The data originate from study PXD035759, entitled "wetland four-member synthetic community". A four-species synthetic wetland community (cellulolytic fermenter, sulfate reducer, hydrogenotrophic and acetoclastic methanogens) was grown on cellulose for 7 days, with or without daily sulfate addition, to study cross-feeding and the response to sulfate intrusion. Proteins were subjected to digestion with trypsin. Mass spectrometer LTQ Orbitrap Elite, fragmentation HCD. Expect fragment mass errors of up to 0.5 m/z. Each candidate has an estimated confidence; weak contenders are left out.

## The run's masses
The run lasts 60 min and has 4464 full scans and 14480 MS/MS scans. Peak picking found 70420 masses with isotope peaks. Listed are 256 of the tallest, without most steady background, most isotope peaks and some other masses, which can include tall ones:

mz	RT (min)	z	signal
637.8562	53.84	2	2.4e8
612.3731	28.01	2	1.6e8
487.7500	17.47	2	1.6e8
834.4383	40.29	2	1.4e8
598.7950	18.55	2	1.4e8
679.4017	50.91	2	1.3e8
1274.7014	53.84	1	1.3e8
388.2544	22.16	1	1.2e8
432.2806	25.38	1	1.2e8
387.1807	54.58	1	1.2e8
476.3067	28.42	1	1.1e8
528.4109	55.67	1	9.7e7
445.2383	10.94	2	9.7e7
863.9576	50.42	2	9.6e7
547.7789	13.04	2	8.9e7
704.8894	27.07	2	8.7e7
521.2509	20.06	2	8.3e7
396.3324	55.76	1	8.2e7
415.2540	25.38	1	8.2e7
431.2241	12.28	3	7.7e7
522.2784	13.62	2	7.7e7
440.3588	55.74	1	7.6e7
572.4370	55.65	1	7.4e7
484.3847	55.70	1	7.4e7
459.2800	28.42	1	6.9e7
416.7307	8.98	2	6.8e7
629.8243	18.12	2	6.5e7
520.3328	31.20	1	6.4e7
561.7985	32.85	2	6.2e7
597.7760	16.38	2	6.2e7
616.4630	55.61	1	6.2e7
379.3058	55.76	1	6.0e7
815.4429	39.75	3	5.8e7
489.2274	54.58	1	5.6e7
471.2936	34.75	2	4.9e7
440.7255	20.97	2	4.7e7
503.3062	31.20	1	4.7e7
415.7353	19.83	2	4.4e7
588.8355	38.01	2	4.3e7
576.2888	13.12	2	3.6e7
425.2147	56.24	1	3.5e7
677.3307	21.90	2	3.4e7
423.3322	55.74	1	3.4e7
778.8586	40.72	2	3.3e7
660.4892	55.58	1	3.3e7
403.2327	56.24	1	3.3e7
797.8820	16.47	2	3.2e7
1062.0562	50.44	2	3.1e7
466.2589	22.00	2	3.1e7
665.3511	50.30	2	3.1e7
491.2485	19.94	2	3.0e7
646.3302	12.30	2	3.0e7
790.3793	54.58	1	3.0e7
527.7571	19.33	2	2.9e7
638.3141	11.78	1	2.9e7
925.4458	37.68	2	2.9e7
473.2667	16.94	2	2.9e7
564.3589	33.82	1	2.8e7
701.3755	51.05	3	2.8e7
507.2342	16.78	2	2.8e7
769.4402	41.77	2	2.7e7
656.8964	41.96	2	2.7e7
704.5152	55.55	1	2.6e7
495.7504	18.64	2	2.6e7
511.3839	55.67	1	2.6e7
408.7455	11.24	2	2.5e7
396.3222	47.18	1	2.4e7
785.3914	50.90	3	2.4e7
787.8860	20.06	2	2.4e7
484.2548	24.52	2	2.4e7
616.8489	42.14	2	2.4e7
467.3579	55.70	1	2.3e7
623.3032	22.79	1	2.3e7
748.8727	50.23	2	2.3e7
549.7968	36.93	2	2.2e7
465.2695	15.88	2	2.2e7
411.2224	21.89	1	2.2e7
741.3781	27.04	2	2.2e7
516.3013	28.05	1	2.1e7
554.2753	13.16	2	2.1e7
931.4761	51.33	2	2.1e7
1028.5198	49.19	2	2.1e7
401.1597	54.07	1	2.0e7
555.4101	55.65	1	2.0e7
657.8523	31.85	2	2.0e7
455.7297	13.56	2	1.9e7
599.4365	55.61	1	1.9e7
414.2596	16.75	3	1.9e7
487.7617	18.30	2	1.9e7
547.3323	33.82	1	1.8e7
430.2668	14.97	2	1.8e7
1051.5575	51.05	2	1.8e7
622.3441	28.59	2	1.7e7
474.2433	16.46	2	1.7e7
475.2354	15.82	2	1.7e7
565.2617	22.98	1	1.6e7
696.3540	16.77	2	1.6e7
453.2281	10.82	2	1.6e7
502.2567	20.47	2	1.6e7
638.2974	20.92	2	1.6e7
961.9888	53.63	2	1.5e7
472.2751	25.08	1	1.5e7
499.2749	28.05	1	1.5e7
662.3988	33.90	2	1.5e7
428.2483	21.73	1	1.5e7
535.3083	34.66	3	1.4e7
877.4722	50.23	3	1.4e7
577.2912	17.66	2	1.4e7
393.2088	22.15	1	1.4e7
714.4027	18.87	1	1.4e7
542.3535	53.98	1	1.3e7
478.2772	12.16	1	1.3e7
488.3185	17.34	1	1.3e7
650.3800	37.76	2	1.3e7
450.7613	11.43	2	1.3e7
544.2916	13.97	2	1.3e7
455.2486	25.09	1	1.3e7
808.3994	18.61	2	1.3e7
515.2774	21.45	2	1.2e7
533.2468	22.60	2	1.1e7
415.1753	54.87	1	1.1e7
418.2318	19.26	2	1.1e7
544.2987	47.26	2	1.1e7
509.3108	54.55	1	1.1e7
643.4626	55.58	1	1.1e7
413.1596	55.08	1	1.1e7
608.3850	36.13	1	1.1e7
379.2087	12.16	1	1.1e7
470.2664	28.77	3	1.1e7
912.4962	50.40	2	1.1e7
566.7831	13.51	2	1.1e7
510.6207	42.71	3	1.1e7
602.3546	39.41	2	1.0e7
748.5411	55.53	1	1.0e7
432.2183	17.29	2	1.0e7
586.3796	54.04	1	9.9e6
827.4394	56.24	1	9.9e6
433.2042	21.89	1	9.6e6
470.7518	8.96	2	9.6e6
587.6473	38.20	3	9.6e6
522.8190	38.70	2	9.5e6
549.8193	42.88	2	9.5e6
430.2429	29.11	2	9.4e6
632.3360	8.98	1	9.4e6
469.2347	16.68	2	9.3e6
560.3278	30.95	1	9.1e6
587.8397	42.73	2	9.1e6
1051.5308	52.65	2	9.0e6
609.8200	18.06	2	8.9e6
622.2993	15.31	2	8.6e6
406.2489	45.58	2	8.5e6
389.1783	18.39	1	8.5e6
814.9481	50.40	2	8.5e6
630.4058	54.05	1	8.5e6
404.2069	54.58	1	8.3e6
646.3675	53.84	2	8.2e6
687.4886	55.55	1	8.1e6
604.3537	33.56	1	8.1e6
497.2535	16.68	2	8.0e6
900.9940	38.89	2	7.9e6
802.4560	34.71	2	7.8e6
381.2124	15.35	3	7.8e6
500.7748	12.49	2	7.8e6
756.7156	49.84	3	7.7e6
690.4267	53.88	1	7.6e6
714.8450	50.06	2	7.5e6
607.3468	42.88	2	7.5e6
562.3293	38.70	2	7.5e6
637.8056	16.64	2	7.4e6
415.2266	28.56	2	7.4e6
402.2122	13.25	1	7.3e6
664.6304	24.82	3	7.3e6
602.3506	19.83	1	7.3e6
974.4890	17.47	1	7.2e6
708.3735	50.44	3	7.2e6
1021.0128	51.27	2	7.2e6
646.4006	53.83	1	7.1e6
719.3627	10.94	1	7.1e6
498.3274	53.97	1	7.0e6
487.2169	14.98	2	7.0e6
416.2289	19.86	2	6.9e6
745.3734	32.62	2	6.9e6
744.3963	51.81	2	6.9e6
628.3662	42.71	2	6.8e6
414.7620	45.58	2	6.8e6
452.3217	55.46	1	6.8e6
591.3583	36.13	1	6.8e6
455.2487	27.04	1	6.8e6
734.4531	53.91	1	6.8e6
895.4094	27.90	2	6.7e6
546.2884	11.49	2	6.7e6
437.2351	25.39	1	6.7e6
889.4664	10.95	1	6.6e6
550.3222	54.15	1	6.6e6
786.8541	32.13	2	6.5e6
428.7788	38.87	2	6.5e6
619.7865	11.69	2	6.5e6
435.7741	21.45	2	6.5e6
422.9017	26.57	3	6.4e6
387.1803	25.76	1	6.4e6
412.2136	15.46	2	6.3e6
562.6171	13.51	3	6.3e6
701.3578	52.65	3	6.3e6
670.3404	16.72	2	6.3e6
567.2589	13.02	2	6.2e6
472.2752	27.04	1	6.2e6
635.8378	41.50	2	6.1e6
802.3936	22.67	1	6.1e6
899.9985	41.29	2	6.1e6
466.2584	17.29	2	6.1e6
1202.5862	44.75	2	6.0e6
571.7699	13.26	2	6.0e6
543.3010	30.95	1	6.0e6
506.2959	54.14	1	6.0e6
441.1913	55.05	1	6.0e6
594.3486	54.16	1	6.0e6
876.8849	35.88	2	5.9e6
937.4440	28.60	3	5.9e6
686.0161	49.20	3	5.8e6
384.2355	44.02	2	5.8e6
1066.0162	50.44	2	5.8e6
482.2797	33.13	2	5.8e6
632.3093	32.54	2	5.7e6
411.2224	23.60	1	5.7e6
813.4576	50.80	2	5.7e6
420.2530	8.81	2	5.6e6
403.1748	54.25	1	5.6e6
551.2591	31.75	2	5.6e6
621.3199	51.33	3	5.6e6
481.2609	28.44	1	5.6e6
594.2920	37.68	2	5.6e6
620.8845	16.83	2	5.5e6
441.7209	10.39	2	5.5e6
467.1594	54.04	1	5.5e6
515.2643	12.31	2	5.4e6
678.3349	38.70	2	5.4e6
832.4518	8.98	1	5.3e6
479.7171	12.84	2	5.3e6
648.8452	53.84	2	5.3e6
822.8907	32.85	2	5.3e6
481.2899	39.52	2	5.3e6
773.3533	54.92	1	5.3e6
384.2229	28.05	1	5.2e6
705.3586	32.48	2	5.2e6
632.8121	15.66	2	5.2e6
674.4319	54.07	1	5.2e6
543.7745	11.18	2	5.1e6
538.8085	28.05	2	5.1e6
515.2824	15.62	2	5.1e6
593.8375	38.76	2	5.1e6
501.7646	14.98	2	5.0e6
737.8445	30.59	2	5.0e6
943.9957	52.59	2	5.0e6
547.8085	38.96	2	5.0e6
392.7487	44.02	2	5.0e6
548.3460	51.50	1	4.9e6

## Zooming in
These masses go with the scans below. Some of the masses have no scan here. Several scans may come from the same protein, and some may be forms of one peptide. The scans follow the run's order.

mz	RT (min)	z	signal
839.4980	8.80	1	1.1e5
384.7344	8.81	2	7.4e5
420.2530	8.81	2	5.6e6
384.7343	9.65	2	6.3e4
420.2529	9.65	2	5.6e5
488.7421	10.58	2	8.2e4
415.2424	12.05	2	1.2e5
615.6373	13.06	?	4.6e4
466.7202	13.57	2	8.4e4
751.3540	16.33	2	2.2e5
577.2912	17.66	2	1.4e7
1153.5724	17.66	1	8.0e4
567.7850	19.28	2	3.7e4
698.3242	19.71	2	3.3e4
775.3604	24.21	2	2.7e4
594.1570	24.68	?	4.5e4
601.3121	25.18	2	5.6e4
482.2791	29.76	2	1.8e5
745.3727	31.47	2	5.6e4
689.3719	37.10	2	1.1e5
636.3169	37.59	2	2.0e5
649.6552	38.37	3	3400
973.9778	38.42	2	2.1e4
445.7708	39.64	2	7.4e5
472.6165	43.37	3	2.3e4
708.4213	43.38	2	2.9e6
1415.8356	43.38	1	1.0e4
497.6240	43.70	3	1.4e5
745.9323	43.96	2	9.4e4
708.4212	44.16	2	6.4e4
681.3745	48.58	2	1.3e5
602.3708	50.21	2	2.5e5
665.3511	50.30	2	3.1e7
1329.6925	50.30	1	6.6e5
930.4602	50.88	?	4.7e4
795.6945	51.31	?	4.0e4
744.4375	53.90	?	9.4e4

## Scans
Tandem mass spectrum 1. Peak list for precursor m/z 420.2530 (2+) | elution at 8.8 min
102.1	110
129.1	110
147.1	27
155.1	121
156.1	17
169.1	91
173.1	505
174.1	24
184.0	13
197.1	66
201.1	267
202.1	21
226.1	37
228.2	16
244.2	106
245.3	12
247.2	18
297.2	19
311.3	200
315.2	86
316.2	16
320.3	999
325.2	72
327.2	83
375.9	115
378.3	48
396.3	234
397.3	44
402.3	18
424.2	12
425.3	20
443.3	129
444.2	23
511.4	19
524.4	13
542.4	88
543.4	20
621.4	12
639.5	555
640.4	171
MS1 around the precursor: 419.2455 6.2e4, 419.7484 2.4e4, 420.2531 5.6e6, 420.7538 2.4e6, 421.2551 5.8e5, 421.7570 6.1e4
Best hit: AEPVKAPK, probability 99%
Protein: HYR domain-containing protein (Ccel_3197, B8I0G1)
Ions assigned:
m/z 320.3: y6 2+
m/z 639.5: y6
m/z 173.1: a2
m/z 201.1: b2
m/z 640.4: y6 isotope
m/z 443.3: y4
m/z 375.9: y7-H2O 2+
m/z 129.1: y1-H2O
m/z 244.2: y2
m/z 542.4: y5
m/z 315.2: y3
m/z 226.1: y2-H2O
m/z 147.1: y1
m/z 444.2: y4 isotope
m/z 425.3: y4-H2O
m/z 543.4: y5 isotope

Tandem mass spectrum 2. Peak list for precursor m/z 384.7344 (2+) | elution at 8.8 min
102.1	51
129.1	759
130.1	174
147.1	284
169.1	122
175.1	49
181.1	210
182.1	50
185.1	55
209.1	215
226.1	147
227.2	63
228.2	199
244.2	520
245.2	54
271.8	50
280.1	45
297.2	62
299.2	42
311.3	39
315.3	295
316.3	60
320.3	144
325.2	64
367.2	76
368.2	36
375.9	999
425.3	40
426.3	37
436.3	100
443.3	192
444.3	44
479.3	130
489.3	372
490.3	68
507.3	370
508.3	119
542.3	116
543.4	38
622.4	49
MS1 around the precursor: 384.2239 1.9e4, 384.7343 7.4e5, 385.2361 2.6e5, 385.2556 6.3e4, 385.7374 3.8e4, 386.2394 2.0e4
Compared with scan 1, this peptide measures about 71.04 Da lighter. The two peak together, so the shorter may have broken off the longer in the ion source. Shared peaks include that scan's y1, y2, y3, y4, y5 and y6 2+.
Best hit: EPVKAPK, probability 99%
Protein: HYR domain-containing protein (Ccel_3197, B8I0G1)
Ions assigned:
m/z 375.9: precursor-H2O 2+
m/z 129.1: y1-H2O
m/z 244.2: y2
m/z 507.3: b5-H2O
m/z 315.3: y3
m/z 147.1: y1
m/z 209.1: b2-H2O
m/z 443.3: y4
m/z 226.1: y2-H2O
m/z 320.3: y6 2+
m/z 542.3: y5
m/z 436.3: b4-H2O
m/z 297.2: y3-H2O
m/z 102.1: a1
m/z 271.8: y5 2+
m/z 444.3: y4 isotope
m/z 425.3: y4-H2O
m/z 543.4: y5 isotope

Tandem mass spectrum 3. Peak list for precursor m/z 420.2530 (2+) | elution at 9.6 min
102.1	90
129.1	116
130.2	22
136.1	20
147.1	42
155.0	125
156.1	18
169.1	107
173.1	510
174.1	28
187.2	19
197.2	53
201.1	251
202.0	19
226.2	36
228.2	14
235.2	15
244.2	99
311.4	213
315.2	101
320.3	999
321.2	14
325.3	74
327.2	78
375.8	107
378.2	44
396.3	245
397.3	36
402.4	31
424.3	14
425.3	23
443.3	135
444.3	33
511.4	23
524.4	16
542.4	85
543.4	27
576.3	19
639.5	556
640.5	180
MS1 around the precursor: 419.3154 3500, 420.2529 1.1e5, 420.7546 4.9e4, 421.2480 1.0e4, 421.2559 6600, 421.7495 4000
Same precursor as scan 1. Recurring here: that scan's b2, y1, y2, y3, y4, y5, y6 and y6 2+.
Best hit: AEPVKAPK, probability 99%
Protein: HYR domain-containing protein (Ccel_3197, B8I0G1)
Ions assigned:
m/z 320.3: y6 2+
m/z 639.5: y6
m/z 173.1: a2
m/z 201.1: b2
m/z 640.5: y6 isotope
m/z 443.3: y4
m/z 129.1: y1-H2O
m/z 375.8: y7-H2O 2+
m/z 315.2: y3
m/z 244.2: y2
m/z 542.4: y5
m/z 147.1: y1
m/z 397.3: b4
m/z 226.2: y2-H2O
m/z 444.3: y4 isotope
m/z 543.4: y5 isotope
m/z 425.3: y4-H2O

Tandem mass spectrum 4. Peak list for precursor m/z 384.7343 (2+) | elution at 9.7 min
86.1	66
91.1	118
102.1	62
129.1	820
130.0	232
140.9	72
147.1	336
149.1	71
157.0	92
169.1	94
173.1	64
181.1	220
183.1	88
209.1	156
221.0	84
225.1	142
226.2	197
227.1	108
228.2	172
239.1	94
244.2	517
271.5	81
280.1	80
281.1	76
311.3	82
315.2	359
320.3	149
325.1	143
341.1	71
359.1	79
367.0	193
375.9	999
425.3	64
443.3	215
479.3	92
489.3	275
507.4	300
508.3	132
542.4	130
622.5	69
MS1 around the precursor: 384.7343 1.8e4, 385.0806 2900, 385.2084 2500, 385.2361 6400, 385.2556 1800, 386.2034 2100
The same precursor as scan 2. Shared peaks include that scan's y1, y2, y3, y4, y5 and y6 2+.
Best hit: EPVKAPK, probability 99%
Protein: HYR domain-containing protein (Ccel_3197, B8I0G1)
Ions assigned:
m/z 375.9: precursor-H2O 2+
m/z 129.1: y1-H2O
m/z 244.2: y2
m/z 315.2: y3
m/z 147.1: y1
m/z 507.4: b5-H2O
m/z 443.3: y4
m/z 226.2: y2-H2O
m/z 209.1: b2-H2O
m/z 320.3: y6 2+
m/z 542.4: y5
m/z 425.3: y4-H2O
m/z 102.1: a1

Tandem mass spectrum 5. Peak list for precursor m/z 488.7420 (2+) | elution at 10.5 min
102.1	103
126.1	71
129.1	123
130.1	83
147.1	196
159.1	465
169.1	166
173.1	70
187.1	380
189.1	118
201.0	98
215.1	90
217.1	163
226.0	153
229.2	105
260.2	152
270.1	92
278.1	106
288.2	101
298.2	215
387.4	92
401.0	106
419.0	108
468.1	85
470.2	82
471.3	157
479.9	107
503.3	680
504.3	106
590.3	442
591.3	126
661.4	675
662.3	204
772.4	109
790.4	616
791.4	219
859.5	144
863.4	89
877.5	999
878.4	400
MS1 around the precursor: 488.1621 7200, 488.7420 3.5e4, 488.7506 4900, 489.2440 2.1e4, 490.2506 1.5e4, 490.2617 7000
Best hit: VSEASPQMK, probability 99%
Protein: Radical SAM domain protein (Ccel_2600, B8I6T6)
Ions assigned:
m/z 877.5: y8
m/z 503.3: y4
m/z 661.4: y6
m/z 790.4: y7
m/z 159.1: a2
m/z 590.3: y5
m/z 878.4: y8 isotope
m/z 187.1: b2
m/z 791.4: y7 isotope
m/z 298.2: b3-H2O
m/z 662.3: y6 isotope
m/z 147.1: y1
m/z 169.1: b2-H2O
m/z 260.2: y2-H2O
m/z 859.5: y8-H2O
m/z 591.3: y5 isotope
m/z 129.1: y1-H2O
m/z 479.9: precursor-H2O 2+
m/z 278.1: y2
m/z 504.3: y4 isotope
m/z 288.2: a3

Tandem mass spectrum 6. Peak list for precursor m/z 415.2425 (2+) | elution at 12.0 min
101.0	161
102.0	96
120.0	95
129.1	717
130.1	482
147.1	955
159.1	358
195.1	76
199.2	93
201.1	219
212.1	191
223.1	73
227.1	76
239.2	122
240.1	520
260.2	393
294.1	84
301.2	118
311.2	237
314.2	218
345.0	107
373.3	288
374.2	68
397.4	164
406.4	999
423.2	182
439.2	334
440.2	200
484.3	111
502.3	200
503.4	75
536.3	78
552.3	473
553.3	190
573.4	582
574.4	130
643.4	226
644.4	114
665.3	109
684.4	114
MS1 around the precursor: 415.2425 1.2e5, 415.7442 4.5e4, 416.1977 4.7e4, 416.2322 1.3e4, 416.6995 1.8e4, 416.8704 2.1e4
Best hit: QQAELIK, probability 99%
Protein: Protein-arginine kinase (mcsB, B8I5P6)
Ions assigned:
m/z 406.4: precursor-H2O 2+
m/z 147.1: y1
m/z 129.1: y1-H2O
m/z 573.4: y5
m/z 240.1: b2-NH3
m/z 552.3: b5-H2O
m/z 260.2: y2
m/z 439.2: b4-H2O
m/z 373.3: y3
m/z 311.2: b3-NH3
m/z 502.3: y4
m/z 101.0: a1
m/z 574.4: y5 isotope
m/z 239.2: b2-H2O
m/z 684.4: y6-NH3
m/z 484.3: y4-H2O
m/z 665.3: b6-H2O
m/z 503.4: y4 isotope
m/z 374.2: y3 isotope

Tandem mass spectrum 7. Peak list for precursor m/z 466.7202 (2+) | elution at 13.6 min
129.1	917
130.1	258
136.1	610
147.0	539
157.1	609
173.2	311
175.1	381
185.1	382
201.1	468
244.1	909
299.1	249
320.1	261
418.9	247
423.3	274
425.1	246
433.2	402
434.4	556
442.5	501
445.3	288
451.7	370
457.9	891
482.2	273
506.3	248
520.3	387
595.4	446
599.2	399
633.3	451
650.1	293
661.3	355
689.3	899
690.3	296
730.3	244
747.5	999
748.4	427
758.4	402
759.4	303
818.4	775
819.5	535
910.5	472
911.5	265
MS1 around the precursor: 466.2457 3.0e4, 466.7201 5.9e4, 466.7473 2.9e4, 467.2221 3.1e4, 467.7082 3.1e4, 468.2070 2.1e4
Best hit: TAADESNPK, probability 60%; anything else, probability 40%
Protein: Formate C-acetyltransferase (Dvul_0979, A0A0H3A6Q5, Nitratidesulfovibrio vulgaris), if the peptide is right
Ions assigned:
m/z 129.1: y1-H2O
m/z 244.1: y2 or b3
m/z 689.3: y6
m/z 457.9: precursor-H2O 2+
m/z 147.0: y1
m/z 173.2: b2
m/z 690.3: y6 isotope
m/z 445.3: y4

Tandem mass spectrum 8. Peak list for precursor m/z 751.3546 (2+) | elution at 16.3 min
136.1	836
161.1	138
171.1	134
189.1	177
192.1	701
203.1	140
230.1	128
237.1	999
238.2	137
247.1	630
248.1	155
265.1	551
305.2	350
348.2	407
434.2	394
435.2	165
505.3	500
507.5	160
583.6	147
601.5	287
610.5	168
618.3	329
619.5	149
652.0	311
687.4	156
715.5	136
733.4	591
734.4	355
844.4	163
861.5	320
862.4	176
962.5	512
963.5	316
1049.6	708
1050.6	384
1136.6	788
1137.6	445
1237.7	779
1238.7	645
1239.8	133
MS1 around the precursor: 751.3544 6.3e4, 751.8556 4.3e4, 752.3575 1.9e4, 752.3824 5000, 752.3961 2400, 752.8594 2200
Best hit: YTTSSTQDLAEGTK, probability 99%
Protein: cellulase (Ccel_0649, B8I7A6)
Ions assigned:
m/z 237.1: a2
m/z 1136.6: y11
m/z 1237.7: y12
m/z 1049.6: y10
m/z 1238.7: y12 isotope
m/z 247.1: b2-H2O
m/z 733.4: y7
m/z 265.1: b2
m/z 962.5: y9
m/z 505.3: y5
m/z 1137.6: y11 isotope
m/z 348.2: b3-H2O
m/z 434.2: y4
m/z 1050.6: y10 isotope
m/z 734.4: y7 isotope
m/z 305.2: y3
m/z 618.3: y6
m/z 861.5: y8
m/z 963.5: y9 isotope
m/z 862.4: y8 isotope
m/z 610.5: y12-H2O 2+
m/z 844.4: y8-NH3
m/z 230.1: y2-H2O

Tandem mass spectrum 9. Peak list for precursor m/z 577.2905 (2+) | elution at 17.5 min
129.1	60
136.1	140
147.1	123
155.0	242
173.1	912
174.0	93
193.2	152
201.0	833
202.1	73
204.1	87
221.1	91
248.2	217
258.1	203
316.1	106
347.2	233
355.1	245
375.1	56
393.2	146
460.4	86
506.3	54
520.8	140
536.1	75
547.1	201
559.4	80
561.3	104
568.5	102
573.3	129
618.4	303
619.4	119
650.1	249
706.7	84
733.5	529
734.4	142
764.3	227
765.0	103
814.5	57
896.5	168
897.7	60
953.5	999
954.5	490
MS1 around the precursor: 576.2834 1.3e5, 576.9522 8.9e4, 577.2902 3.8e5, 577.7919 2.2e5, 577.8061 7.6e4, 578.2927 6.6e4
Best hit: AEGYDGTIVTK, probability 99%
Protein: HYR domain-containing protein (Ccel_3197, B8I0G1)
Ions assigned:
m/z 953.5: y9
m/z 173.1: a2
m/z 201.0: b2
m/z 733.5: y7
m/z 954.5: y9 isotope
m/z 618.4: y6
m/z 347.2: y3
m/z 248.2: y2
m/z 258.1: b3
m/z 896.5: y8
m/z 393.2: a4
m/z 734.4: y7 isotope
m/z 136.1: imm(Y)
m/z 147.1: y1
m/z 619.4: y6 isotope
m/z 561.3: y5
m/z 568.5: precursor-H2O 2+
m/z 460.4: y4
m/z 536.1: b5
m/z 129.1: y1-H2O
m/z 897.7: y8 isotope

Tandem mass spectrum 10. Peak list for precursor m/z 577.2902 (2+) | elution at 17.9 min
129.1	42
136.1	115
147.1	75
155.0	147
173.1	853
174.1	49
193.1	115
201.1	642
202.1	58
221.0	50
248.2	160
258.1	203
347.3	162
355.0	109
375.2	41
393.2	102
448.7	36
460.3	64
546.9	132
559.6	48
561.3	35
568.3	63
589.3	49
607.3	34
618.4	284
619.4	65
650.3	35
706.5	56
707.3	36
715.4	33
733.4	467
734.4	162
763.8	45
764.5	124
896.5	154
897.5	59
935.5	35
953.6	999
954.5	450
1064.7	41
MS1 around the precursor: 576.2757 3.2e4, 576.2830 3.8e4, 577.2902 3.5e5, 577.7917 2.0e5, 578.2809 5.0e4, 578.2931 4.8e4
The same precursor as scan 9 and at about the same time. Shared peaks include scan 9's y2, y3, y4, y5, y6, y7, y8 and y9.
Best hit: AEGYDGTIVTK, probability 99%
Protein: HYR domain-containing protein (Ccel_3197, B8I0G1)
Ions assigned:
m/z 953.6: y9
m/z 173.1: a2
m/z 201.1: b2
m/z 733.4: y7
m/z 954.5: y9 isotope
m/z 618.4: y6
m/z 258.1: b3
m/z 734.4: y7 isotope
m/z 347.3: y3
m/z 248.2: y2
m/z 896.5: y8
m/z 136.1: imm(Y)
m/z 393.2: a4
m/z 147.1: y1
m/z 619.4: y6 isotope
m/z 460.3: y4
m/z 568.3: precursor-H2O 2+
m/z 897.5: y8 isotope
m/z 129.1: y1-H2O
m/z 1064.7: y10-H2O
m/z 448.7: y8 2+
m/z 935.5: y9-H2O
m/z 561.3: y5
m/z 715.4: y7-H2O

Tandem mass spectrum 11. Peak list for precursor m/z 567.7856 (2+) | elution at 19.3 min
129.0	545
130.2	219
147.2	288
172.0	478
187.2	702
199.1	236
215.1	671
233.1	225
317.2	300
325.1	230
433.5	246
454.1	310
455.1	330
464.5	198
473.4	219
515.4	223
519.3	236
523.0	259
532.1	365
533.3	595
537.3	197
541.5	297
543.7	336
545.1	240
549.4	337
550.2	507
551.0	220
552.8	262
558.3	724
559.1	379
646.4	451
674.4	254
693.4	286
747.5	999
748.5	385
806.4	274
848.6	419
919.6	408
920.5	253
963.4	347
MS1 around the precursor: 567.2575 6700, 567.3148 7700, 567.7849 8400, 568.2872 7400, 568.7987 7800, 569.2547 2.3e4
Best hit: GNDTTITDGLK, probability 99%
Protein: cellulase (Ccel_0649, B8I7A6)
Ions assigned:
m/z 747.5: y7
m/z 533.3: y5
m/z 129.0: y1-H2O
m/z 172.0: b2
m/z 646.4: y6
m/z 848.6: y8
m/z 748.5: y7 isotope
m/z 963.4: y9
m/z 317.2: y3
m/z 147.2: y1
m/z 473.4: y9-H2O 2+

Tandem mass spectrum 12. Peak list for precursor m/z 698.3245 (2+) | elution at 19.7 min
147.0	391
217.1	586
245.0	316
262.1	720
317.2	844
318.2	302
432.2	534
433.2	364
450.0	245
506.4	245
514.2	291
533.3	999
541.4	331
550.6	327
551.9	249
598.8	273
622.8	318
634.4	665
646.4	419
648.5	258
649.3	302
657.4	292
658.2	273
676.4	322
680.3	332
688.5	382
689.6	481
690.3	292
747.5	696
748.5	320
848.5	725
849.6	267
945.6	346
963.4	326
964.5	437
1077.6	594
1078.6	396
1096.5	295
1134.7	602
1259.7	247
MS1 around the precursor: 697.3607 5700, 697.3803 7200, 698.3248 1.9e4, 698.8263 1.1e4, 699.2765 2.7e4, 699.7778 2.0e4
Relative to scan 11, this peptide measures about 261.08 Da heavier. Recurring here: that scan's y1, y3, y5, y6, y7, y8 and y9.
Best hit: M[Oxidation]NGNDTTITDGLK, probability 99%
Protein: cellulase (Ccel_0649, B8I7A6)
Ions assigned:
m/z 533.3: y5
m/z 317.2: y3
m/z 848.5: y8
m/z 262.1: b2
m/z 747.5: y7
m/z 1134.7: y11
m/z 1077.6: y10
m/z 432.2: y4
m/z 689.6: precursor-H2O 2+
m/z 964.5: b9
m/z 646.4: y6
m/z 1078.6: y10 isotope
m/z 147.0: y1
m/z 963.4: y9
m/z 748.5: y7 isotope
m/z 245.0: b2-NH3
m/z 649.3: b6
m/z 849.6: y8 isotope

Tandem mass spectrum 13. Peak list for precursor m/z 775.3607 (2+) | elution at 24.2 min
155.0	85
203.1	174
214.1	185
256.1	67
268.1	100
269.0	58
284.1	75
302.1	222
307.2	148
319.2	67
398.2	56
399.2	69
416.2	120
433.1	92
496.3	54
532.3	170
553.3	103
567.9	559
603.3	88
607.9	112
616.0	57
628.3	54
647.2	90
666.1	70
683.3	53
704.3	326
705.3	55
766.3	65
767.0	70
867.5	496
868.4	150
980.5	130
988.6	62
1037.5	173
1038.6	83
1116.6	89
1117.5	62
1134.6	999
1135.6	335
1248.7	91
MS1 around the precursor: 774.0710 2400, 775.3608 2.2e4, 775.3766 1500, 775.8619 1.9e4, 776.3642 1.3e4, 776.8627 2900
Best hit: SDVNPGIYGDVNGDK, probability 99%
Protein: cellulase (Ccel_0649, B8I7A6)
Ions assigned:
m/z 1134.6: y11
m/z 567.9: y11 2+
m/z 867.5: y8
m/z 1135.6: y11 isotope
m/z 704.3: y7
m/z 302.1: b3
m/z 203.1: b2
m/z 1037.5: y10
m/z 532.3: y5
m/z 868.4: y8 isotope
m/z 980.5: y9
m/z 416.2: b4
m/z 553.3: b6-NH3
m/z 433.1: y4
m/z 1248.7: y12
m/z 647.2: y6
m/z 1116.6: y11-H2O
m/z 1038.6: y10 isotope
m/z 284.1: b3-H2O
m/z 399.2: b4-NH3
m/z 319.2: y3
m/z 766.3: precursor-H2O 2+
m/z 616.0: y12-H2O 2+
m/z 398.2: b4-H2O
m/z 705.3: y7 isotope
m/z 496.3: b5-NH3
m/z 683.3: b7

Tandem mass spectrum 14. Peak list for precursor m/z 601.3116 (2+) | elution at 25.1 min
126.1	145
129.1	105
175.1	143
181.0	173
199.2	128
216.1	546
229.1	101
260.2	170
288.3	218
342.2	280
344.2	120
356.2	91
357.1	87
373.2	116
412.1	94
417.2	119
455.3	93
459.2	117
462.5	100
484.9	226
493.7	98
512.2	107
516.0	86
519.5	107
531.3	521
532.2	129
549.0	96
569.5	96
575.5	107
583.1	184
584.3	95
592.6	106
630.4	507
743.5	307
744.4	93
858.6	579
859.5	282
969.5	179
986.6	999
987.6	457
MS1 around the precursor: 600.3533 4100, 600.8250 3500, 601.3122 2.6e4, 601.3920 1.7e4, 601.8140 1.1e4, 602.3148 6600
Best hit: SQQDLVNEIR, probability 99%
Protein: Uncharacterized protein (Ccel_1512, B8I238)
Ions assigned:
m/z 986.6: y8
m/z 858.6: y7
m/z 216.1: b2
m/z 531.3: y4
m/z 630.4: y5
m/z 987.6: y8 isotope
m/z 743.5: y6
m/z 859.5: y7 isotope
m/z 484.9: y8-H2O 2+
m/z 288.3: y2
m/z 969.5: y8-NH3
m/z 175.1: y1
m/z 532.2: y4 isotope
m/z 199.2: b2-NH3
m/z 344.2: b3
m/z 417.2: y3
m/z 459.2: b4
m/z 592.6: precursor-H2O 2+
m/z 493.7: y8 2+
m/z 549.0: y9-H2O 2+
m/z 744.4: y6 isotope

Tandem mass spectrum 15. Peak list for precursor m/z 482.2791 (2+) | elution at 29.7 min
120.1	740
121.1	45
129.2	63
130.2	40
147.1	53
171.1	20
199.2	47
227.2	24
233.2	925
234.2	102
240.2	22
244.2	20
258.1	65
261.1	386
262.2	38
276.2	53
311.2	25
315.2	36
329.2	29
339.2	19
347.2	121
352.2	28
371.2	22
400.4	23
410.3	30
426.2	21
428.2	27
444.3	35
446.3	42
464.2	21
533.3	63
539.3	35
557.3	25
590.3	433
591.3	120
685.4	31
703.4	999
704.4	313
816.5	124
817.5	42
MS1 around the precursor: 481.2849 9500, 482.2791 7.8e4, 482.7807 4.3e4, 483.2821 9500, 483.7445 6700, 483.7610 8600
Best hit: FLLGSVAEK, probability 99%
Protein: Universal stress protein (MCON_0171, F4BUJ8, Methanothrix soehngenii)
Ions assigned:
m/z 703.4: y7
m/z 233.2: a2
m/z 590.3: y6
m/z 261.1: b2
m/z 704.4: y7 isotope
m/z 816.5: y8
m/z 347.2: y3
m/z 591.3: y6 isotope
m/z 129.2: y1-H2O
m/z 533.3: y5
m/z 147.1: y1
m/z 276.2: y2
m/z 446.3: y4
m/z 685.4: y7-H2O
m/z 329.2: y3-H2O
m/z 428.2: y4-H2O

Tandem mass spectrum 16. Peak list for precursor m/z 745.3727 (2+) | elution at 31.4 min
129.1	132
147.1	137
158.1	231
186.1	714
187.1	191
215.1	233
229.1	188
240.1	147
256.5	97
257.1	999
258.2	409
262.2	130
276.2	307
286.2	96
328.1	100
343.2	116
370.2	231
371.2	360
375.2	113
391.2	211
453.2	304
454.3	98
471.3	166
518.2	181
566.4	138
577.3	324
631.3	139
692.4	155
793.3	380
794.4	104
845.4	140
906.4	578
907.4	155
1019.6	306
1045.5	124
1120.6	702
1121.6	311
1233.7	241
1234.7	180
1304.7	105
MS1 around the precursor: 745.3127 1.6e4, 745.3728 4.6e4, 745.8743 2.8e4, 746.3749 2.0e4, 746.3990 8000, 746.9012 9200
Best hit: NAAITIITDGEDEK, probability 99%
Protein: Phosphocarrier, HPr family (Ccel_0806, B8I8F1)
Ions assigned:
m/z 257.1: b3
m/z 186.1: b2
m/z 1120.6: y10
m/z 906.4: y8
m/z 793.3: y7
m/z 577.3: y5
m/z 1121.6: y10 isotope
m/z 276.2: y2
m/z 1019.6: y9
m/z 453.2: b5-H2O
m/z 1233.7: y11
m/z 158.1: a2
m/z 370.2: b4
m/z 391.2: y3
m/z 229.1: a3
m/z 1234.7: y11 isotope
m/z 471.3: b5
m/z 907.4: y8 isotope
m/z 692.4: y6
m/z 240.1: b3-NH3
m/z 566.4: b6-H2O
m/z 147.1: y1
m/z 129.1: y1-H2O
m/z 1304.7: y12
m/z 794.4: y7 isotope

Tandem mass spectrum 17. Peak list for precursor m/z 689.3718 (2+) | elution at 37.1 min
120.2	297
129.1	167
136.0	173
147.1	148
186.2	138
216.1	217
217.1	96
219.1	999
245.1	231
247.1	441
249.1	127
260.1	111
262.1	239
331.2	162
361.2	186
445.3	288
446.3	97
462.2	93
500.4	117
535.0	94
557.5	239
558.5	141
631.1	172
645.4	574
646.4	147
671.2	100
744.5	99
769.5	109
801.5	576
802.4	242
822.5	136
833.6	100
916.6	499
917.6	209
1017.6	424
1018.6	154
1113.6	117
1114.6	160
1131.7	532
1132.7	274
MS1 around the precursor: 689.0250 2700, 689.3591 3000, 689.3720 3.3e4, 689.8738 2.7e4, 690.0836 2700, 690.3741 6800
Best hit: VFNTDGVSINALK, probability 99%
Protein: HYR domain-containing protein (Ccel_3197, B8I0G1)
Ions assigned:
m/z 219.1: a2
m/z 801.5: y8
m/z 645.4: y6
m/z 1131.7: y11
m/z 916.6: y9
m/z 247.1: b2
m/z 1017.6: y10
m/z 120.2: imm(F)
m/z 445.3: y4 or b4-NH3
m/z 1132.7: y11 isotope
m/z 802.4: y8 isotope
m/z 557.5: y11-H2O 2+
m/z 917.6: y9 isotope
m/z 361.2: b3
m/z 129.1: y1-H2O
m/z 331.2: y3
m/z 1114.6: y11-NH3
m/z 1018.6: y10 isotope
m/z 147.1: y1
m/z 646.4: y6 isotope
m/z 1113.6: y11-H2O
m/z 500.4: y10-H2O 2+
m/z 260.1: y2
m/z 744.5: y7
m/z 462.2: b4

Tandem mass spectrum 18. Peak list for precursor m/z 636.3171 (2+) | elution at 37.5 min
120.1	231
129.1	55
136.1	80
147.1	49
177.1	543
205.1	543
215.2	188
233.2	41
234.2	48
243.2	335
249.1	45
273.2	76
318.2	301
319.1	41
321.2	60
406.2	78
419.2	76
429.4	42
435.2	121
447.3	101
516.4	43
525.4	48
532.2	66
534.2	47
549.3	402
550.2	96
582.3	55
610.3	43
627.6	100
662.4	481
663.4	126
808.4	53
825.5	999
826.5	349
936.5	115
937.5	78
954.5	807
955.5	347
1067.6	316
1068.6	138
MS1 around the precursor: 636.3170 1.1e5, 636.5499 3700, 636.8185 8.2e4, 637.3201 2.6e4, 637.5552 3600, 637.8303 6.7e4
Best hit: GFLEYINNSSK, probability 99%
Protein: Mannitol dehydrogenase domain protein (Ccel_0139, B8I4H3)
Ions assigned:
m/z 825.5: y7
m/z 954.5: y8
m/z 177.1: a2
m/z 205.1: b2
m/z 662.4: y6
m/z 549.3: y5
m/z 826.5: y7 isotope
m/z 955.5: y8 isotope
m/z 1067.6: y9
m/z 318.2: b3
m/z 120.1: imm(F)
m/z 1068.6: y9 isotope
m/z 663.4: y6 isotope
m/z 435.2: y4
m/z 936.5: y8-H2O
m/z 447.3: b4
m/z 627.6: precursor-H2O 2+
m/z 550.2: y5 isotope
m/z 136.1: imm(Y)
m/z 419.2: a4
m/z 532.2: y5-NH3
m/z 321.2: y3
m/z 582.3: a5
m/z 129.1: y1-H2O
m/z 808.4: y7-NH3
m/z 147.1: y1
m/z 234.2: y2
m/z 525.4: y9-H2O 2+
m/z 534.2: y9 2+
m/z 610.3: b5

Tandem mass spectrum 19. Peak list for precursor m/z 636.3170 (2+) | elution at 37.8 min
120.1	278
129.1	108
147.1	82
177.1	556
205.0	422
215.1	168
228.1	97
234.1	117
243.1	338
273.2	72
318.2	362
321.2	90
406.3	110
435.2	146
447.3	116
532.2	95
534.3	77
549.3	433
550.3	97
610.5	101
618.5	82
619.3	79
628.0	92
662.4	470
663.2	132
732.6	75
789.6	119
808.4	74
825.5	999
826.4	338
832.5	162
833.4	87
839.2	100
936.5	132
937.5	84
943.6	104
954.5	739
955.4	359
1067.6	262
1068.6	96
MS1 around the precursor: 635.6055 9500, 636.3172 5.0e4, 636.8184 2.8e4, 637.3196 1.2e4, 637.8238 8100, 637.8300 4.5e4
Same precursor as scan 18 and at about the same time. Shared peaks include scan 18's y3, y4, y5, y6, y7, y8, y9 and y9 2+.
Best hit: GFLEYINNSSK, probability 99%
Protein: Mannitol dehydrogenase domain protein (Ccel_0139, B8I4H3)
Ions assigned:
m/z 825.5: y7
m/z 954.5: y8
m/z 177.1: a2
m/z 662.4: y6
m/z 549.3: y5
m/z 205.0: b2
m/z 318.2: b3
m/z 955.4: y8 isotope
m/z 826.4: y7 isotope
m/z 120.1: imm(F)
m/z 1067.6: y9
m/z 435.2: y4
m/z 663.2: y6 isotope
m/z 936.5: y8-H2O
m/z 234.1: y2
m/z 447.3: b4
m/z 129.1: y1-H2O
m/z 550.3: y5 isotope
m/z 1068.6: y9 isotope
m/z 321.2: y3
m/z 147.1: y1
m/z 534.3: y9 2+
m/z 808.4: y7-NH3

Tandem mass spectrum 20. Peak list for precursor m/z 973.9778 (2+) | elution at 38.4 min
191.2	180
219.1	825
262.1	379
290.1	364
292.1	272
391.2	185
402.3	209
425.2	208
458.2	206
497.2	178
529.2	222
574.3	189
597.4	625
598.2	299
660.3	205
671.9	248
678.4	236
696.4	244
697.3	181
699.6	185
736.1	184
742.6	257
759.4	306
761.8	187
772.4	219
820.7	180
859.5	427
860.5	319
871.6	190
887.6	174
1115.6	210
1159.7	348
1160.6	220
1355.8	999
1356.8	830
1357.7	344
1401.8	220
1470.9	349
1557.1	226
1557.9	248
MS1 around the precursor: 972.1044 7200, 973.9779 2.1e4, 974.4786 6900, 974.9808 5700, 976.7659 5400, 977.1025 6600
Best hit: FAATSNPVSNVYVTAYKD, probability 99%
Protein: cellulase (Ccel_0649, B8I7A6)
Ions assigned:
m/z 1355.8: y12
m/z 1356.8: y12 isotope
m/z 219.1: b2
m/z 597.4: y5
m/z 859.5: y7
m/z 262.1: y2 or a3
m/z 290.1: b3
m/z 1159.7: y10
m/z 598.2: y5 isotope
m/z 696.4: y6
m/z 678.4: y12 2+ or y6-H2O
m/z 1160.6: y10 isotope
m/z 425.2: y3
m/z 574.3: b6-H2O
m/z 391.2: b4
m/z 820.7: y15-H2O 2+
m/z 191.2: a2

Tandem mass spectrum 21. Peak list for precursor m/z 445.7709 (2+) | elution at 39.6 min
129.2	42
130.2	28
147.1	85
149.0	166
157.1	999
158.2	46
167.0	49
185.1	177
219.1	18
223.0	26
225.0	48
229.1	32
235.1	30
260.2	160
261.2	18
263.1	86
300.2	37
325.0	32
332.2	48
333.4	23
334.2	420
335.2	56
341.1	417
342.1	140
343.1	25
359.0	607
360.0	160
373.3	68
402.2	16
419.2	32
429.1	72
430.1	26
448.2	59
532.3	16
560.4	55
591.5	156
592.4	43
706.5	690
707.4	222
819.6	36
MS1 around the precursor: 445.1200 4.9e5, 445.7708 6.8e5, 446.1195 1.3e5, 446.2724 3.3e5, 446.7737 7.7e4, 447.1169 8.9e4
Best hit: ALDFALIK, probability 25%; AIDFALLK, probability 25%; AIDFALIK, probability 25%; ALDFALLK, probability 15%
Protein: cellulase (Ccel_0649, B8I7A6)
Ions assigned (top candidate):
m/z 157.1: a2
m/z 706.5: y6
m/z 707.4: y6 isotope
m/z 185.1: b2
m/z 260.2: y2
m/z 591.5: y5
m/z 147.1: y1
m/z 373.3: y3
m/z 167.0: b2-H2O
m/z 592.4: y5 isotope
m/z 129.2: y1-H2O
m/z 300.2: b3
m/z 819.6: y7
m/z 419.2: a4

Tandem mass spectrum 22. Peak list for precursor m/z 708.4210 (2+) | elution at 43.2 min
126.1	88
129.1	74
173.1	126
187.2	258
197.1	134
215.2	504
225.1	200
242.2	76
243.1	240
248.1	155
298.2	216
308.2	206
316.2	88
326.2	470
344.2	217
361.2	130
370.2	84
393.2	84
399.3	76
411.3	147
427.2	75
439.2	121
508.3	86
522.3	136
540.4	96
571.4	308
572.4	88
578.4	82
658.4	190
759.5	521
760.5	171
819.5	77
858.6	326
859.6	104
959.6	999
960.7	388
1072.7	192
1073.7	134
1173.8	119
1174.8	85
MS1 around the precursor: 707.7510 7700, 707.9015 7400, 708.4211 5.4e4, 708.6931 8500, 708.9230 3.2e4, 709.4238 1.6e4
Best hit: ELTITVTSPLITK, probability 99%
Protein: HYR domain-containing protein (Ccel_3197, B8I0G1)
Ions assigned:
m/z 959.6: y9
m/z 759.5: y7
m/z 215.2: a2
m/z 326.2: b3-H2O
m/z 960.7: y9 isotope
m/z 858.6: y8
m/z 571.4: y5
m/z 243.1: b2
m/z 344.2: b3
m/z 225.1: b2-H2O
m/z 1072.7: y10
m/z 658.4: y6
m/z 760.5: y7 isotope
m/z 248.1: y2
m/z 1073.7: y10 isotope
m/z 361.2: y3
m/z 439.2: b4-H2O
m/z 1173.8: y11
m/z 859.6: y8 isotope
m/z 540.4: b5-H2O
m/z 316.2: a3
m/z 572.4: y5 isotope
m/z 1174.8: y11 isotope
m/z 578.4: y11-H2O 2+
m/z 129.1: y1-H2O

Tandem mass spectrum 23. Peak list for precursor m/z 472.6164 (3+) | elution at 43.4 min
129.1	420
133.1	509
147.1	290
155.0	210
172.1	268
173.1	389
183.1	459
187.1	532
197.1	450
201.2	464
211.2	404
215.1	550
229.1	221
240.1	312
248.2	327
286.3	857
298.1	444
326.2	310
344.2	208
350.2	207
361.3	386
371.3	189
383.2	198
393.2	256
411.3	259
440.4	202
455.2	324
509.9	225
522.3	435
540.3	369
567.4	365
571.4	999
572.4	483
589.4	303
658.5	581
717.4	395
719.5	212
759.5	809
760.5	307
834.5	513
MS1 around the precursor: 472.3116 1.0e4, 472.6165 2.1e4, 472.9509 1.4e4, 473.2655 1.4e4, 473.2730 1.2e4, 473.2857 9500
The same neutral mass as scan 22, at another charge and at about the same time. Shared peaks include scan 22's b3, y2, y3, y5, y6 and y7.
Best hit: ELTITVTSPLITK, probability 99%
Protein: HYR domain-containing protein (Ccel_3197, B8I0G1)
Ions assigned:
m/z 571.4: y5
m/z 759.5: y7
m/z 658.5: y6
m/z 215.1: a2
m/z 572.4: y5 isotope
m/z 361.3: y3
m/z 540.3: b5-H2O
m/z 248.2: y2
m/z 326.2: b3-H2O
m/z 760.5: y7 isotope
m/z 147.1: y1
m/z 229.1: b4 2+
m/z 344.2: b3

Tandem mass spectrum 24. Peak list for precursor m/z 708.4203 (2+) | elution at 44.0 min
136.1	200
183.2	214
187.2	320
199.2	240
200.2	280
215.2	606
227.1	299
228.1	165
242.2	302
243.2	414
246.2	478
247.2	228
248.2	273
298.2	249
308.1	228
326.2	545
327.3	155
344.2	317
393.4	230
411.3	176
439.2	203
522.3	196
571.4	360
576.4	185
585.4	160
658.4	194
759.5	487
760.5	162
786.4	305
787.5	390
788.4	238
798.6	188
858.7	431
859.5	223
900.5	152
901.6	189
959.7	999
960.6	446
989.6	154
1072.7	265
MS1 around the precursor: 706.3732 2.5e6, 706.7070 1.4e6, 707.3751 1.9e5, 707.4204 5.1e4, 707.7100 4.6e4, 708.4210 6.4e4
Same neutral mass as scan 23, at another charge. The peaks in common include scan 23's b3, y2, y5, y6 and y7.
Best hit: ELTITVTSPLITK, probability 99%
Protein: HYR domain-containing protein (Ccel_3197, B8I0G1)
Ions assigned:
m/z 959.7: y9
m/z 215.2: a2
m/z 326.2: b3-H2O
m/z 759.5: y7
m/z 960.6: y9 isotope
m/z 858.7: y8
m/z 243.2: b2
m/z 571.4: y5
m/z 344.2: b3
m/z 248.2: y2
m/z 1072.7: y10
m/z 859.5: y8 isotope
m/z 439.2: b4-H2O
m/z 658.4: y6
m/z 760.5: y7 isotope

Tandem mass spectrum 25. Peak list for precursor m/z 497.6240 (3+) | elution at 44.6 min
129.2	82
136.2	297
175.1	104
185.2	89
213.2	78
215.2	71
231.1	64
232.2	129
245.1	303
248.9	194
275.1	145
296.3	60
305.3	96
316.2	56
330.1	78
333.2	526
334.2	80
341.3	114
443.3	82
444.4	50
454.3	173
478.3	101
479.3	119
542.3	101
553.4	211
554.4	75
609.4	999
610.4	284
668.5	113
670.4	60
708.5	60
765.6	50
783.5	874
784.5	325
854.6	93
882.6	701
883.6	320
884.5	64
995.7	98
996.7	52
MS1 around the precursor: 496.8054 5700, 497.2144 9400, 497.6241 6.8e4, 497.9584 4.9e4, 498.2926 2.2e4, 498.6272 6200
Best hit: KLVLVDDVIYTGR, probability 99%
Protein: Bifunctional protein PyrR (pyrR, B8I768)
Ions assigned:
m/z 609.4: y5
m/z 783.5: b7
m/z 882.6: b8
m/z 333.2: y3
m/z 784.5: b7 isotope
m/z 883.6: b8 isotope
m/z 136.2: imm(Y)
m/z 610.4: y5 isotope
m/z 553.4: b5
m/z 248.9: y4 2+
m/z 454.3: b4
m/z 232.2: y2
m/z 479.3: y4-NH3
m/z 341.3: b3
m/z 668.5: b6
m/z 175.1: y1
m/z 478.3: y4-H2O
m/z 995.7: b9
m/z 305.3: y5 2+
m/z 854.6: a8
m/z 554.4: b5 isotope
m/z 215.2: y2-NH3
m/z 708.5: y6
m/z 316.2: y3-NH3
m/z 996.7: b9 isotope
m/z 765.6: b7-H2O

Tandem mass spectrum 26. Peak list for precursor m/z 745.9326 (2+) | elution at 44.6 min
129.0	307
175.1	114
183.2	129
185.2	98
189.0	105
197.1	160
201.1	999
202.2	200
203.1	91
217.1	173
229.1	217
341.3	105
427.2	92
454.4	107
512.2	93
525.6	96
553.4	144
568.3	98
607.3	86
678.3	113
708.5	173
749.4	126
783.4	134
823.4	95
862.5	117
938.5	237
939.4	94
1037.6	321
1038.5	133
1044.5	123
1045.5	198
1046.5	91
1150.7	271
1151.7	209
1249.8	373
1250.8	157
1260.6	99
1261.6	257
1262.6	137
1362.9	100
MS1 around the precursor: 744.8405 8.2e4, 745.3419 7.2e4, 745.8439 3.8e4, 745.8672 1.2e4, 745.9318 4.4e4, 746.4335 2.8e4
Same neutral mass as scan 25, at another charge and at about the same time. The peaks in common include scan 25's b3, b4, b5, b7, y1 and y6.
Best hit: KLVLVDDVIYTGR, probability 99%
Protein: Bifunctional protein PyrR (pyrR, B8I768)
Ions assigned:
m/z 1249.8: y11
m/z 1037.6: y9
m/z 1150.7: y10
m/z 938.5: y8
m/z 1151.7: y10 isotope
m/z 708.5: y6
m/z 1250.8: y11 isotope
m/z 553.4: b5
m/z 783.4: b7
m/z 1038.5: y9 isotope
m/z 175.1: y1
m/z 454.4: b4
m/z 341.3: b3
m/z 1362.9: y12
m/z 823.4: y7
m/z 939.4: y8 isotope

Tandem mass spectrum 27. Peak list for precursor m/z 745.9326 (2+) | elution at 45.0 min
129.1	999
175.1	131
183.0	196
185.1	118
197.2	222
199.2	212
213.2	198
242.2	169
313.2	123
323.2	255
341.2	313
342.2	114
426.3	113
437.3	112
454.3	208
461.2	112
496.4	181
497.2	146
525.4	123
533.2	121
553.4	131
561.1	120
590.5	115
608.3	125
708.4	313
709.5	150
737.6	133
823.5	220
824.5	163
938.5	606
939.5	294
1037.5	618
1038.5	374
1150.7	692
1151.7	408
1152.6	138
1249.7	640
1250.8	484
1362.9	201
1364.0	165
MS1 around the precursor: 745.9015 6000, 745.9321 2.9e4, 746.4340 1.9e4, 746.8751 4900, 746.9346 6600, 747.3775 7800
The same precursor as scan 26 and at about the same time. The peaks in common include scan 26's y1, y6, y7, y8, y9, y10, y11 and y12.
Best hit: KLVLVDDVIYTGR, probability 99%
Protein: Bifunctional protein PyrR (pyrR, B8I768)
Ions assigned:
m/z 1150.7: y10
m/z 1249.7: y11
m/z 1037.5: y9
m/z 938.5: y8
m/z 1250.8: y11 isotope
m/z 1151.7: y10 isotope
m/z 1038.5: y9 isotope
m/z 341.2: b3
m/z 708.4: y6
m/z 939.5: y8 isotope
m/z 323.2: b3-H2O
m/z 823.5: y7
m/z 454.3: b4
m/z 1362.9: y12
m/z 496.4: y4
m/z 242.2: b2
m/z 1364.0: y12 isotope
m/z 709.5: y6 isotope
m/z 553.4: b5
m/z 175.1: y1
m/z 313.2: a3
m/z 525.4: a5
m/z 426.3: a4
m/z 437.3: b4-NH3

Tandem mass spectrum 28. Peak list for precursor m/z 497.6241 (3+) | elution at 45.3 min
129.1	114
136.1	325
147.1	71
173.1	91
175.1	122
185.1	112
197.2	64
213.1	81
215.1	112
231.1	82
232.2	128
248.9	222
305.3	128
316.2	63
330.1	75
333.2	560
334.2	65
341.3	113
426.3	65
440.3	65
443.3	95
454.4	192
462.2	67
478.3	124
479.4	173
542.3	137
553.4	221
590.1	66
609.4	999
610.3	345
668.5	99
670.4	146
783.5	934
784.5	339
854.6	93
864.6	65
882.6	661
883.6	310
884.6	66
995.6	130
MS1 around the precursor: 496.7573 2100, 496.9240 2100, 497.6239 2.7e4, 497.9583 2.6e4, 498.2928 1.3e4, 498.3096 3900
Same neutral mass as scan 26, at another charge. Recurring here: that scan's b3, b4, b5, b7 and y1.
Best hit: KLVLVDDVIYTGR, probability 99%
Protein: Bifunctional protein PyrR (pyrR, B8I768)
Ions assigned:
m/z 609.4: y5
m/z 783.5: b7
m/z 882.6: b8
m/z 333.2: y3
m/z 610.3: y5 isotope
m/z 784.5: b7 isotope
m/z 136.1: imm(Y)
m/z 883.6: b8 isotope
m/z 248.9: y4 2+
m/z 553.4: b5
m/z 454.4: b4
m/z 995.6: b9
m/z 305.3: y5 2+
m/z 232.2: y2
m/z 478.3: y4-H2O
m/z 175.1: y1
m/z 341.3: b3
m/z 215.1: y2-NH3
m/z 668.5: b6
m/z 864.6: b8-H2O
m/z 316.2: y3-NH3

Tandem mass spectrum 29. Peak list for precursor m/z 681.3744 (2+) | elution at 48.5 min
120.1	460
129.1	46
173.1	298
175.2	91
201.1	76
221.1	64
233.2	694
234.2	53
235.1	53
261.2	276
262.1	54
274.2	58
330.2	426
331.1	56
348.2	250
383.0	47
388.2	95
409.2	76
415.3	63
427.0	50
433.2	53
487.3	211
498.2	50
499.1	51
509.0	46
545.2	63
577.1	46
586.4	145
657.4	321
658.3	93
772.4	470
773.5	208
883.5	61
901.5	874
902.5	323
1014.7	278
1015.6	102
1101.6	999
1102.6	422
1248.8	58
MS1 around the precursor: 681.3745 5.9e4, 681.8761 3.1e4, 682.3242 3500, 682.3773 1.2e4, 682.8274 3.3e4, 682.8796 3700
Best hit: LFSIEDAVVNVR, probability 99%
Protein: Uncharacterized protein (Ccel_1512, B8I238)
Ions assigned:
m/z 1101.6: y10
m/z 901.5: y8
m/z 233.2: a2
m/z 772.4: y7
m/z 120.1: imm(F)
m/z 330.2: b3-H2O
m/z 1102.6: y10 isotope
m/z 902.5: y8 isotope
m/z 657.4: y6
m/z 1014.7: y9
m/z 261.2: b2
m/z 348.2: b3
m/z 487.3: y4
m/z 773.5: y7 isotope
m/z 586.4: y5
m/z 1015.6: y9 isotope
m/z 388.2: y3
m/z 658.3: y6 isotope
m/z 175.2: y1
m/z 883.5: y8-H2O
m/z 1248.8: y11
m/z 274.2: y2
m/z 433.2: a4

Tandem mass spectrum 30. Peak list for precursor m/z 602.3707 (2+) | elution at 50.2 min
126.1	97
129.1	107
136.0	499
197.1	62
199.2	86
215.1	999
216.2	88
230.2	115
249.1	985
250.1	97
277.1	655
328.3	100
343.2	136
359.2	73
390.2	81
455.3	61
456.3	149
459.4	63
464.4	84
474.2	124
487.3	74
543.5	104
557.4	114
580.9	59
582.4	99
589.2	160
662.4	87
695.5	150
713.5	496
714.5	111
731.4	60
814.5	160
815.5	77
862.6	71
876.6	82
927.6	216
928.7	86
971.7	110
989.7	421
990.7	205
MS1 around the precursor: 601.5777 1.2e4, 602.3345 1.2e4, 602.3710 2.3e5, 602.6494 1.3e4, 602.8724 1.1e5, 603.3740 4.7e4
Best hit: YLLGSITKLPV, probability 99%
Protein: cellulase (Ccel_0649, B8I7A6)
Ions assigned:
m/z 215.1: y2
m/z 249.1: a2
m/z 277.1: b2
m/z 989.7: b9
m/z 927.6: y9
m/z 990.7: b9 isotope
m/z 814.5: y8
m/z 456.3: y4
m/z 557.4: y5
m/z 971.7: b9-H2O
m/z 328.3: y3
m/z 928.7: y9 isotope
m/z 464.4: y9 2+
m/z 876.6: b8
m/z 390.2: b3
m/z 815.5: y8 isotope
m/z 197.1: y2-H2O
m/z 455.3: y9-H2O 2+
m/z 731.4: b7-NH3

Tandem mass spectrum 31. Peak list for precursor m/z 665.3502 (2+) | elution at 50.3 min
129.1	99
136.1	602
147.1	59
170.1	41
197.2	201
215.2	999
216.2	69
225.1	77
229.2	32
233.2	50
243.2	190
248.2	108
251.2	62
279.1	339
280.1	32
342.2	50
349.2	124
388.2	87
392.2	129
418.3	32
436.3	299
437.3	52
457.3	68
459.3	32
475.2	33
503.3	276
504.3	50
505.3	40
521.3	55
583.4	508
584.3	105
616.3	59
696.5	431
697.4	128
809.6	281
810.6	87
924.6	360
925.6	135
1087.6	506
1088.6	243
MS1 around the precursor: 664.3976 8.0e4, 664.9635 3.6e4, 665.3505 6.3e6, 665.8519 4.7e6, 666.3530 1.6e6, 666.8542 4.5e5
Best hit: EIYDLLFSTTK, probability 99%
Protein: cellulase (Ccel_0649, B8I7A6)
Ions assigned:
m/z 215.2: a2
m/z 136.1: imm(Y)
m/z 583.4: y5
m/z 1087.6: y9
m/z 696.5: y6
m/z 924.6: y8
m/z 436.3: y4
m/z 809.6: y7
m/z 503.3: b4-H2O
m/z 1088.6: y9 isotope
m/z 243.2: b2
m/z 925.6: y8 isotope
m/z 697.4: y6 isotope
m/z 349.2: y3
m/z 248.2: y2
m/z 584.3: y5 isotope
m/z 129.1: y1-H2O
m/z 388.2: b3-H2O
m/z 810.6: y7 isotope
m/z 225.1: b2-H2O
m/z 147.1: y1
m/z 616.3: b5-H2O
m/z 521.3: b4
m/z 437.3: y4 isotope
m/z 418.3: y4-H2O

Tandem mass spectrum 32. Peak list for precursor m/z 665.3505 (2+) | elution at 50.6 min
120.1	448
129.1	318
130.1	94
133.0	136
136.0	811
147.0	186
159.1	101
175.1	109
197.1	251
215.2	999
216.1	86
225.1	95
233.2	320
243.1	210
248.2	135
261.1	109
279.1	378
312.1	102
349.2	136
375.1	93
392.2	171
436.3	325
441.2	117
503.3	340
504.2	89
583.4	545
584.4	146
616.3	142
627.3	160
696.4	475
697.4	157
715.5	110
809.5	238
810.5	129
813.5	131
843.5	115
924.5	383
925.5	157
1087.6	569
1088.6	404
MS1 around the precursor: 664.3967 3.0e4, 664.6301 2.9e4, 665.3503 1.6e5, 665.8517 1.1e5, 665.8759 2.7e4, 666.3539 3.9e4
Same precursor as scan 31 and at about the same time. Shared peaks include scan 31's y2, y3, y4, y5, y6, y7, y8 and y9.
Best hit: EIYDLLFSTTK, probability 99%
Protein: cellulase (Ccel_0649, B8I7A6)
Ions assigned:
m/z 215.2: a2
m/z 136.0: imm(Y)
m/z 1087.6: y9
m/z 583.4: y5
m/z 696.4: y6
m/z 120.1: imm(F)
m/z 1088.6: y9 isotope
m/z 924.5: y8
m/z 503.3: b4-H2O
m/z 436.3: y4
m/z 129.1: y1-H2O
m/z 809.5: y7
m/z 243.1: b2
m/z 147.0: y1
m/z 925.5: y8 isotope
m/z 697.4: y6 isotope
m/z 584.4: y5 isotope
m/z 616.3: b5-H2O
m/z 349.2: y3
m/z 248.2: y2
m/z 810.5: y7 isotope
m/z 225.1: b2-H2O
m/z 504.2: b4-H2O isotope

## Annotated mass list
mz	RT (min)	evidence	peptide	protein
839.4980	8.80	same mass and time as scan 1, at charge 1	AEPVKAPK	HYR domain-containing protein (B8I0G1)
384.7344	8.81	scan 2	EPVKAPK	HYR domain-containing protein (B8I0G1)
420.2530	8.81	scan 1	AEPVKAPK	HYR domain-containing protein (B8I0G1)
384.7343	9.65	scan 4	EPVKAPK	HYR domain-containing protein (B8I0G1)
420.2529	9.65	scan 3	AEPVKAPK	HYR domain-containing protein (B8I0G1)
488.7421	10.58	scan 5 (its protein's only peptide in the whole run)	VSEASPQMK	Radical SAM domain protein (B8I6T6) (rests on one peptide)
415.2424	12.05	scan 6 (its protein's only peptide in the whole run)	QQAELIK	mcsB (rests on one peptide)
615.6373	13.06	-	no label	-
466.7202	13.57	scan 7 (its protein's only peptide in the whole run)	TAADESNPK (uncertain)	Formate C-acetyltransferase (A0A0H3A6Q5), if the peptide is right (rests on one peptide)
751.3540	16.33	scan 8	YTTSSTQDLAEGTK	cellulase (B8I7A6)
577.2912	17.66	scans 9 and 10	AEGYDGTIVTK	HYR domain-containing protein (B8I0G1)
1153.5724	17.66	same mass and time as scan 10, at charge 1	AEGYDGTIVTK	HYR domain-containing protein (B8I0G1)
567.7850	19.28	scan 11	GNDTTITDGLK	cellulase (B8I7A6)
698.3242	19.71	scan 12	M[Oxidation]NGNDTTITDGLK	cellulase (B8I7A6)
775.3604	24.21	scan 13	SDVNPGIYGDVNGDK	cellulase (B8I7A6)
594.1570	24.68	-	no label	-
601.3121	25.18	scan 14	SQQDLVNEIR	Uncharacterized protein (B8I238)
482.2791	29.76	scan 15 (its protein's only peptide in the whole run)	FLLGSVAEK	Universal stress protein (F4BUJ8) (rests on one peptide)
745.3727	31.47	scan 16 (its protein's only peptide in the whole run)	NAAITIITDGEDEK	Phosphocarrier, HPr family (B8I8F1) (rests on one peptide)
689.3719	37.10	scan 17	VFNTDGVSINALK	HYR domain-containing protein (B8I0G1)
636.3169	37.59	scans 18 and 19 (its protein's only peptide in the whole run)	GFLEYINNSSK	Mannitol dehydrogenase domain protein (B8I4H3) (rests on one peptide)
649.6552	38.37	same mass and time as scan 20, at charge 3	FAATSNPVSNVYVTAYKD	cellulase (B8I7A6)
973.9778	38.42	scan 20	FAATSNPVSNVYVTAYKD	cellulase (B8I7A6)
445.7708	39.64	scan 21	ALDFALIK (I or L uncertain)	cellulase (B8I7A6)
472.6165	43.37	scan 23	ELTITVTSPLITK	HYR domain-containing protein (B8I0G1)
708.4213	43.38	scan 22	ELTITVTSPLITK	HYR domain-containing protein (B8I0G1)
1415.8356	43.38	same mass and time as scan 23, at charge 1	ELTITVTSPLITK	HYR domain-containing protein (B8I0G1)
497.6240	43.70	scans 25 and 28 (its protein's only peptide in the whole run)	KLVLVDDVIYTGR	pyrR (rests on one peptide)
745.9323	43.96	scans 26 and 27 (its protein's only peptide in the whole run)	KLVLVDDVIYTGR	pyrR (rests on one peptide)
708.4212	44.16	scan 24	ELTITVTSPLITK	HYR domain-containing protein (B8I0G1)
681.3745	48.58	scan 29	LFSIEDAVVNVR	Uncharacterized protein (B8I238)
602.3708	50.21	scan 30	YLLGSITKLPV	cellulase (B8I7A6)
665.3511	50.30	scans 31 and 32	EIYDLLFSTTK	cellulase (B8I7A6)
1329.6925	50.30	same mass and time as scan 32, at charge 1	EIYDLLFSTTK	cellulase (B8I7A6)
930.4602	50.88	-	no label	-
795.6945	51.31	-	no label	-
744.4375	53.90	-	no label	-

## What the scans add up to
- Scans 1, 2, 3, 4, 9, 10, 17, 22, 23 and 24: 5 peptides of HYR domain-containing protein (Ccel_3197, B8I0G1). These scans cover residues 30-37, 140-152 and 337-360 of its 438 residues.
- Scans 8, 11, 12, 13, 20, 21, 30, 31 and 32: 8 peptides of cellulase (Ccel_0649, B8I7A6). These scans cover residues 68-78, 292-304, 370-387, 422-435, 459-473, 513-520 and 522-532 of its 532 residues.
- Scans 14 and 29: 2 peptides of Uncharacterized protein (Ccel_1512, B8I238). These scans cover residues 12-21 and 183-194 of its 1203 residues.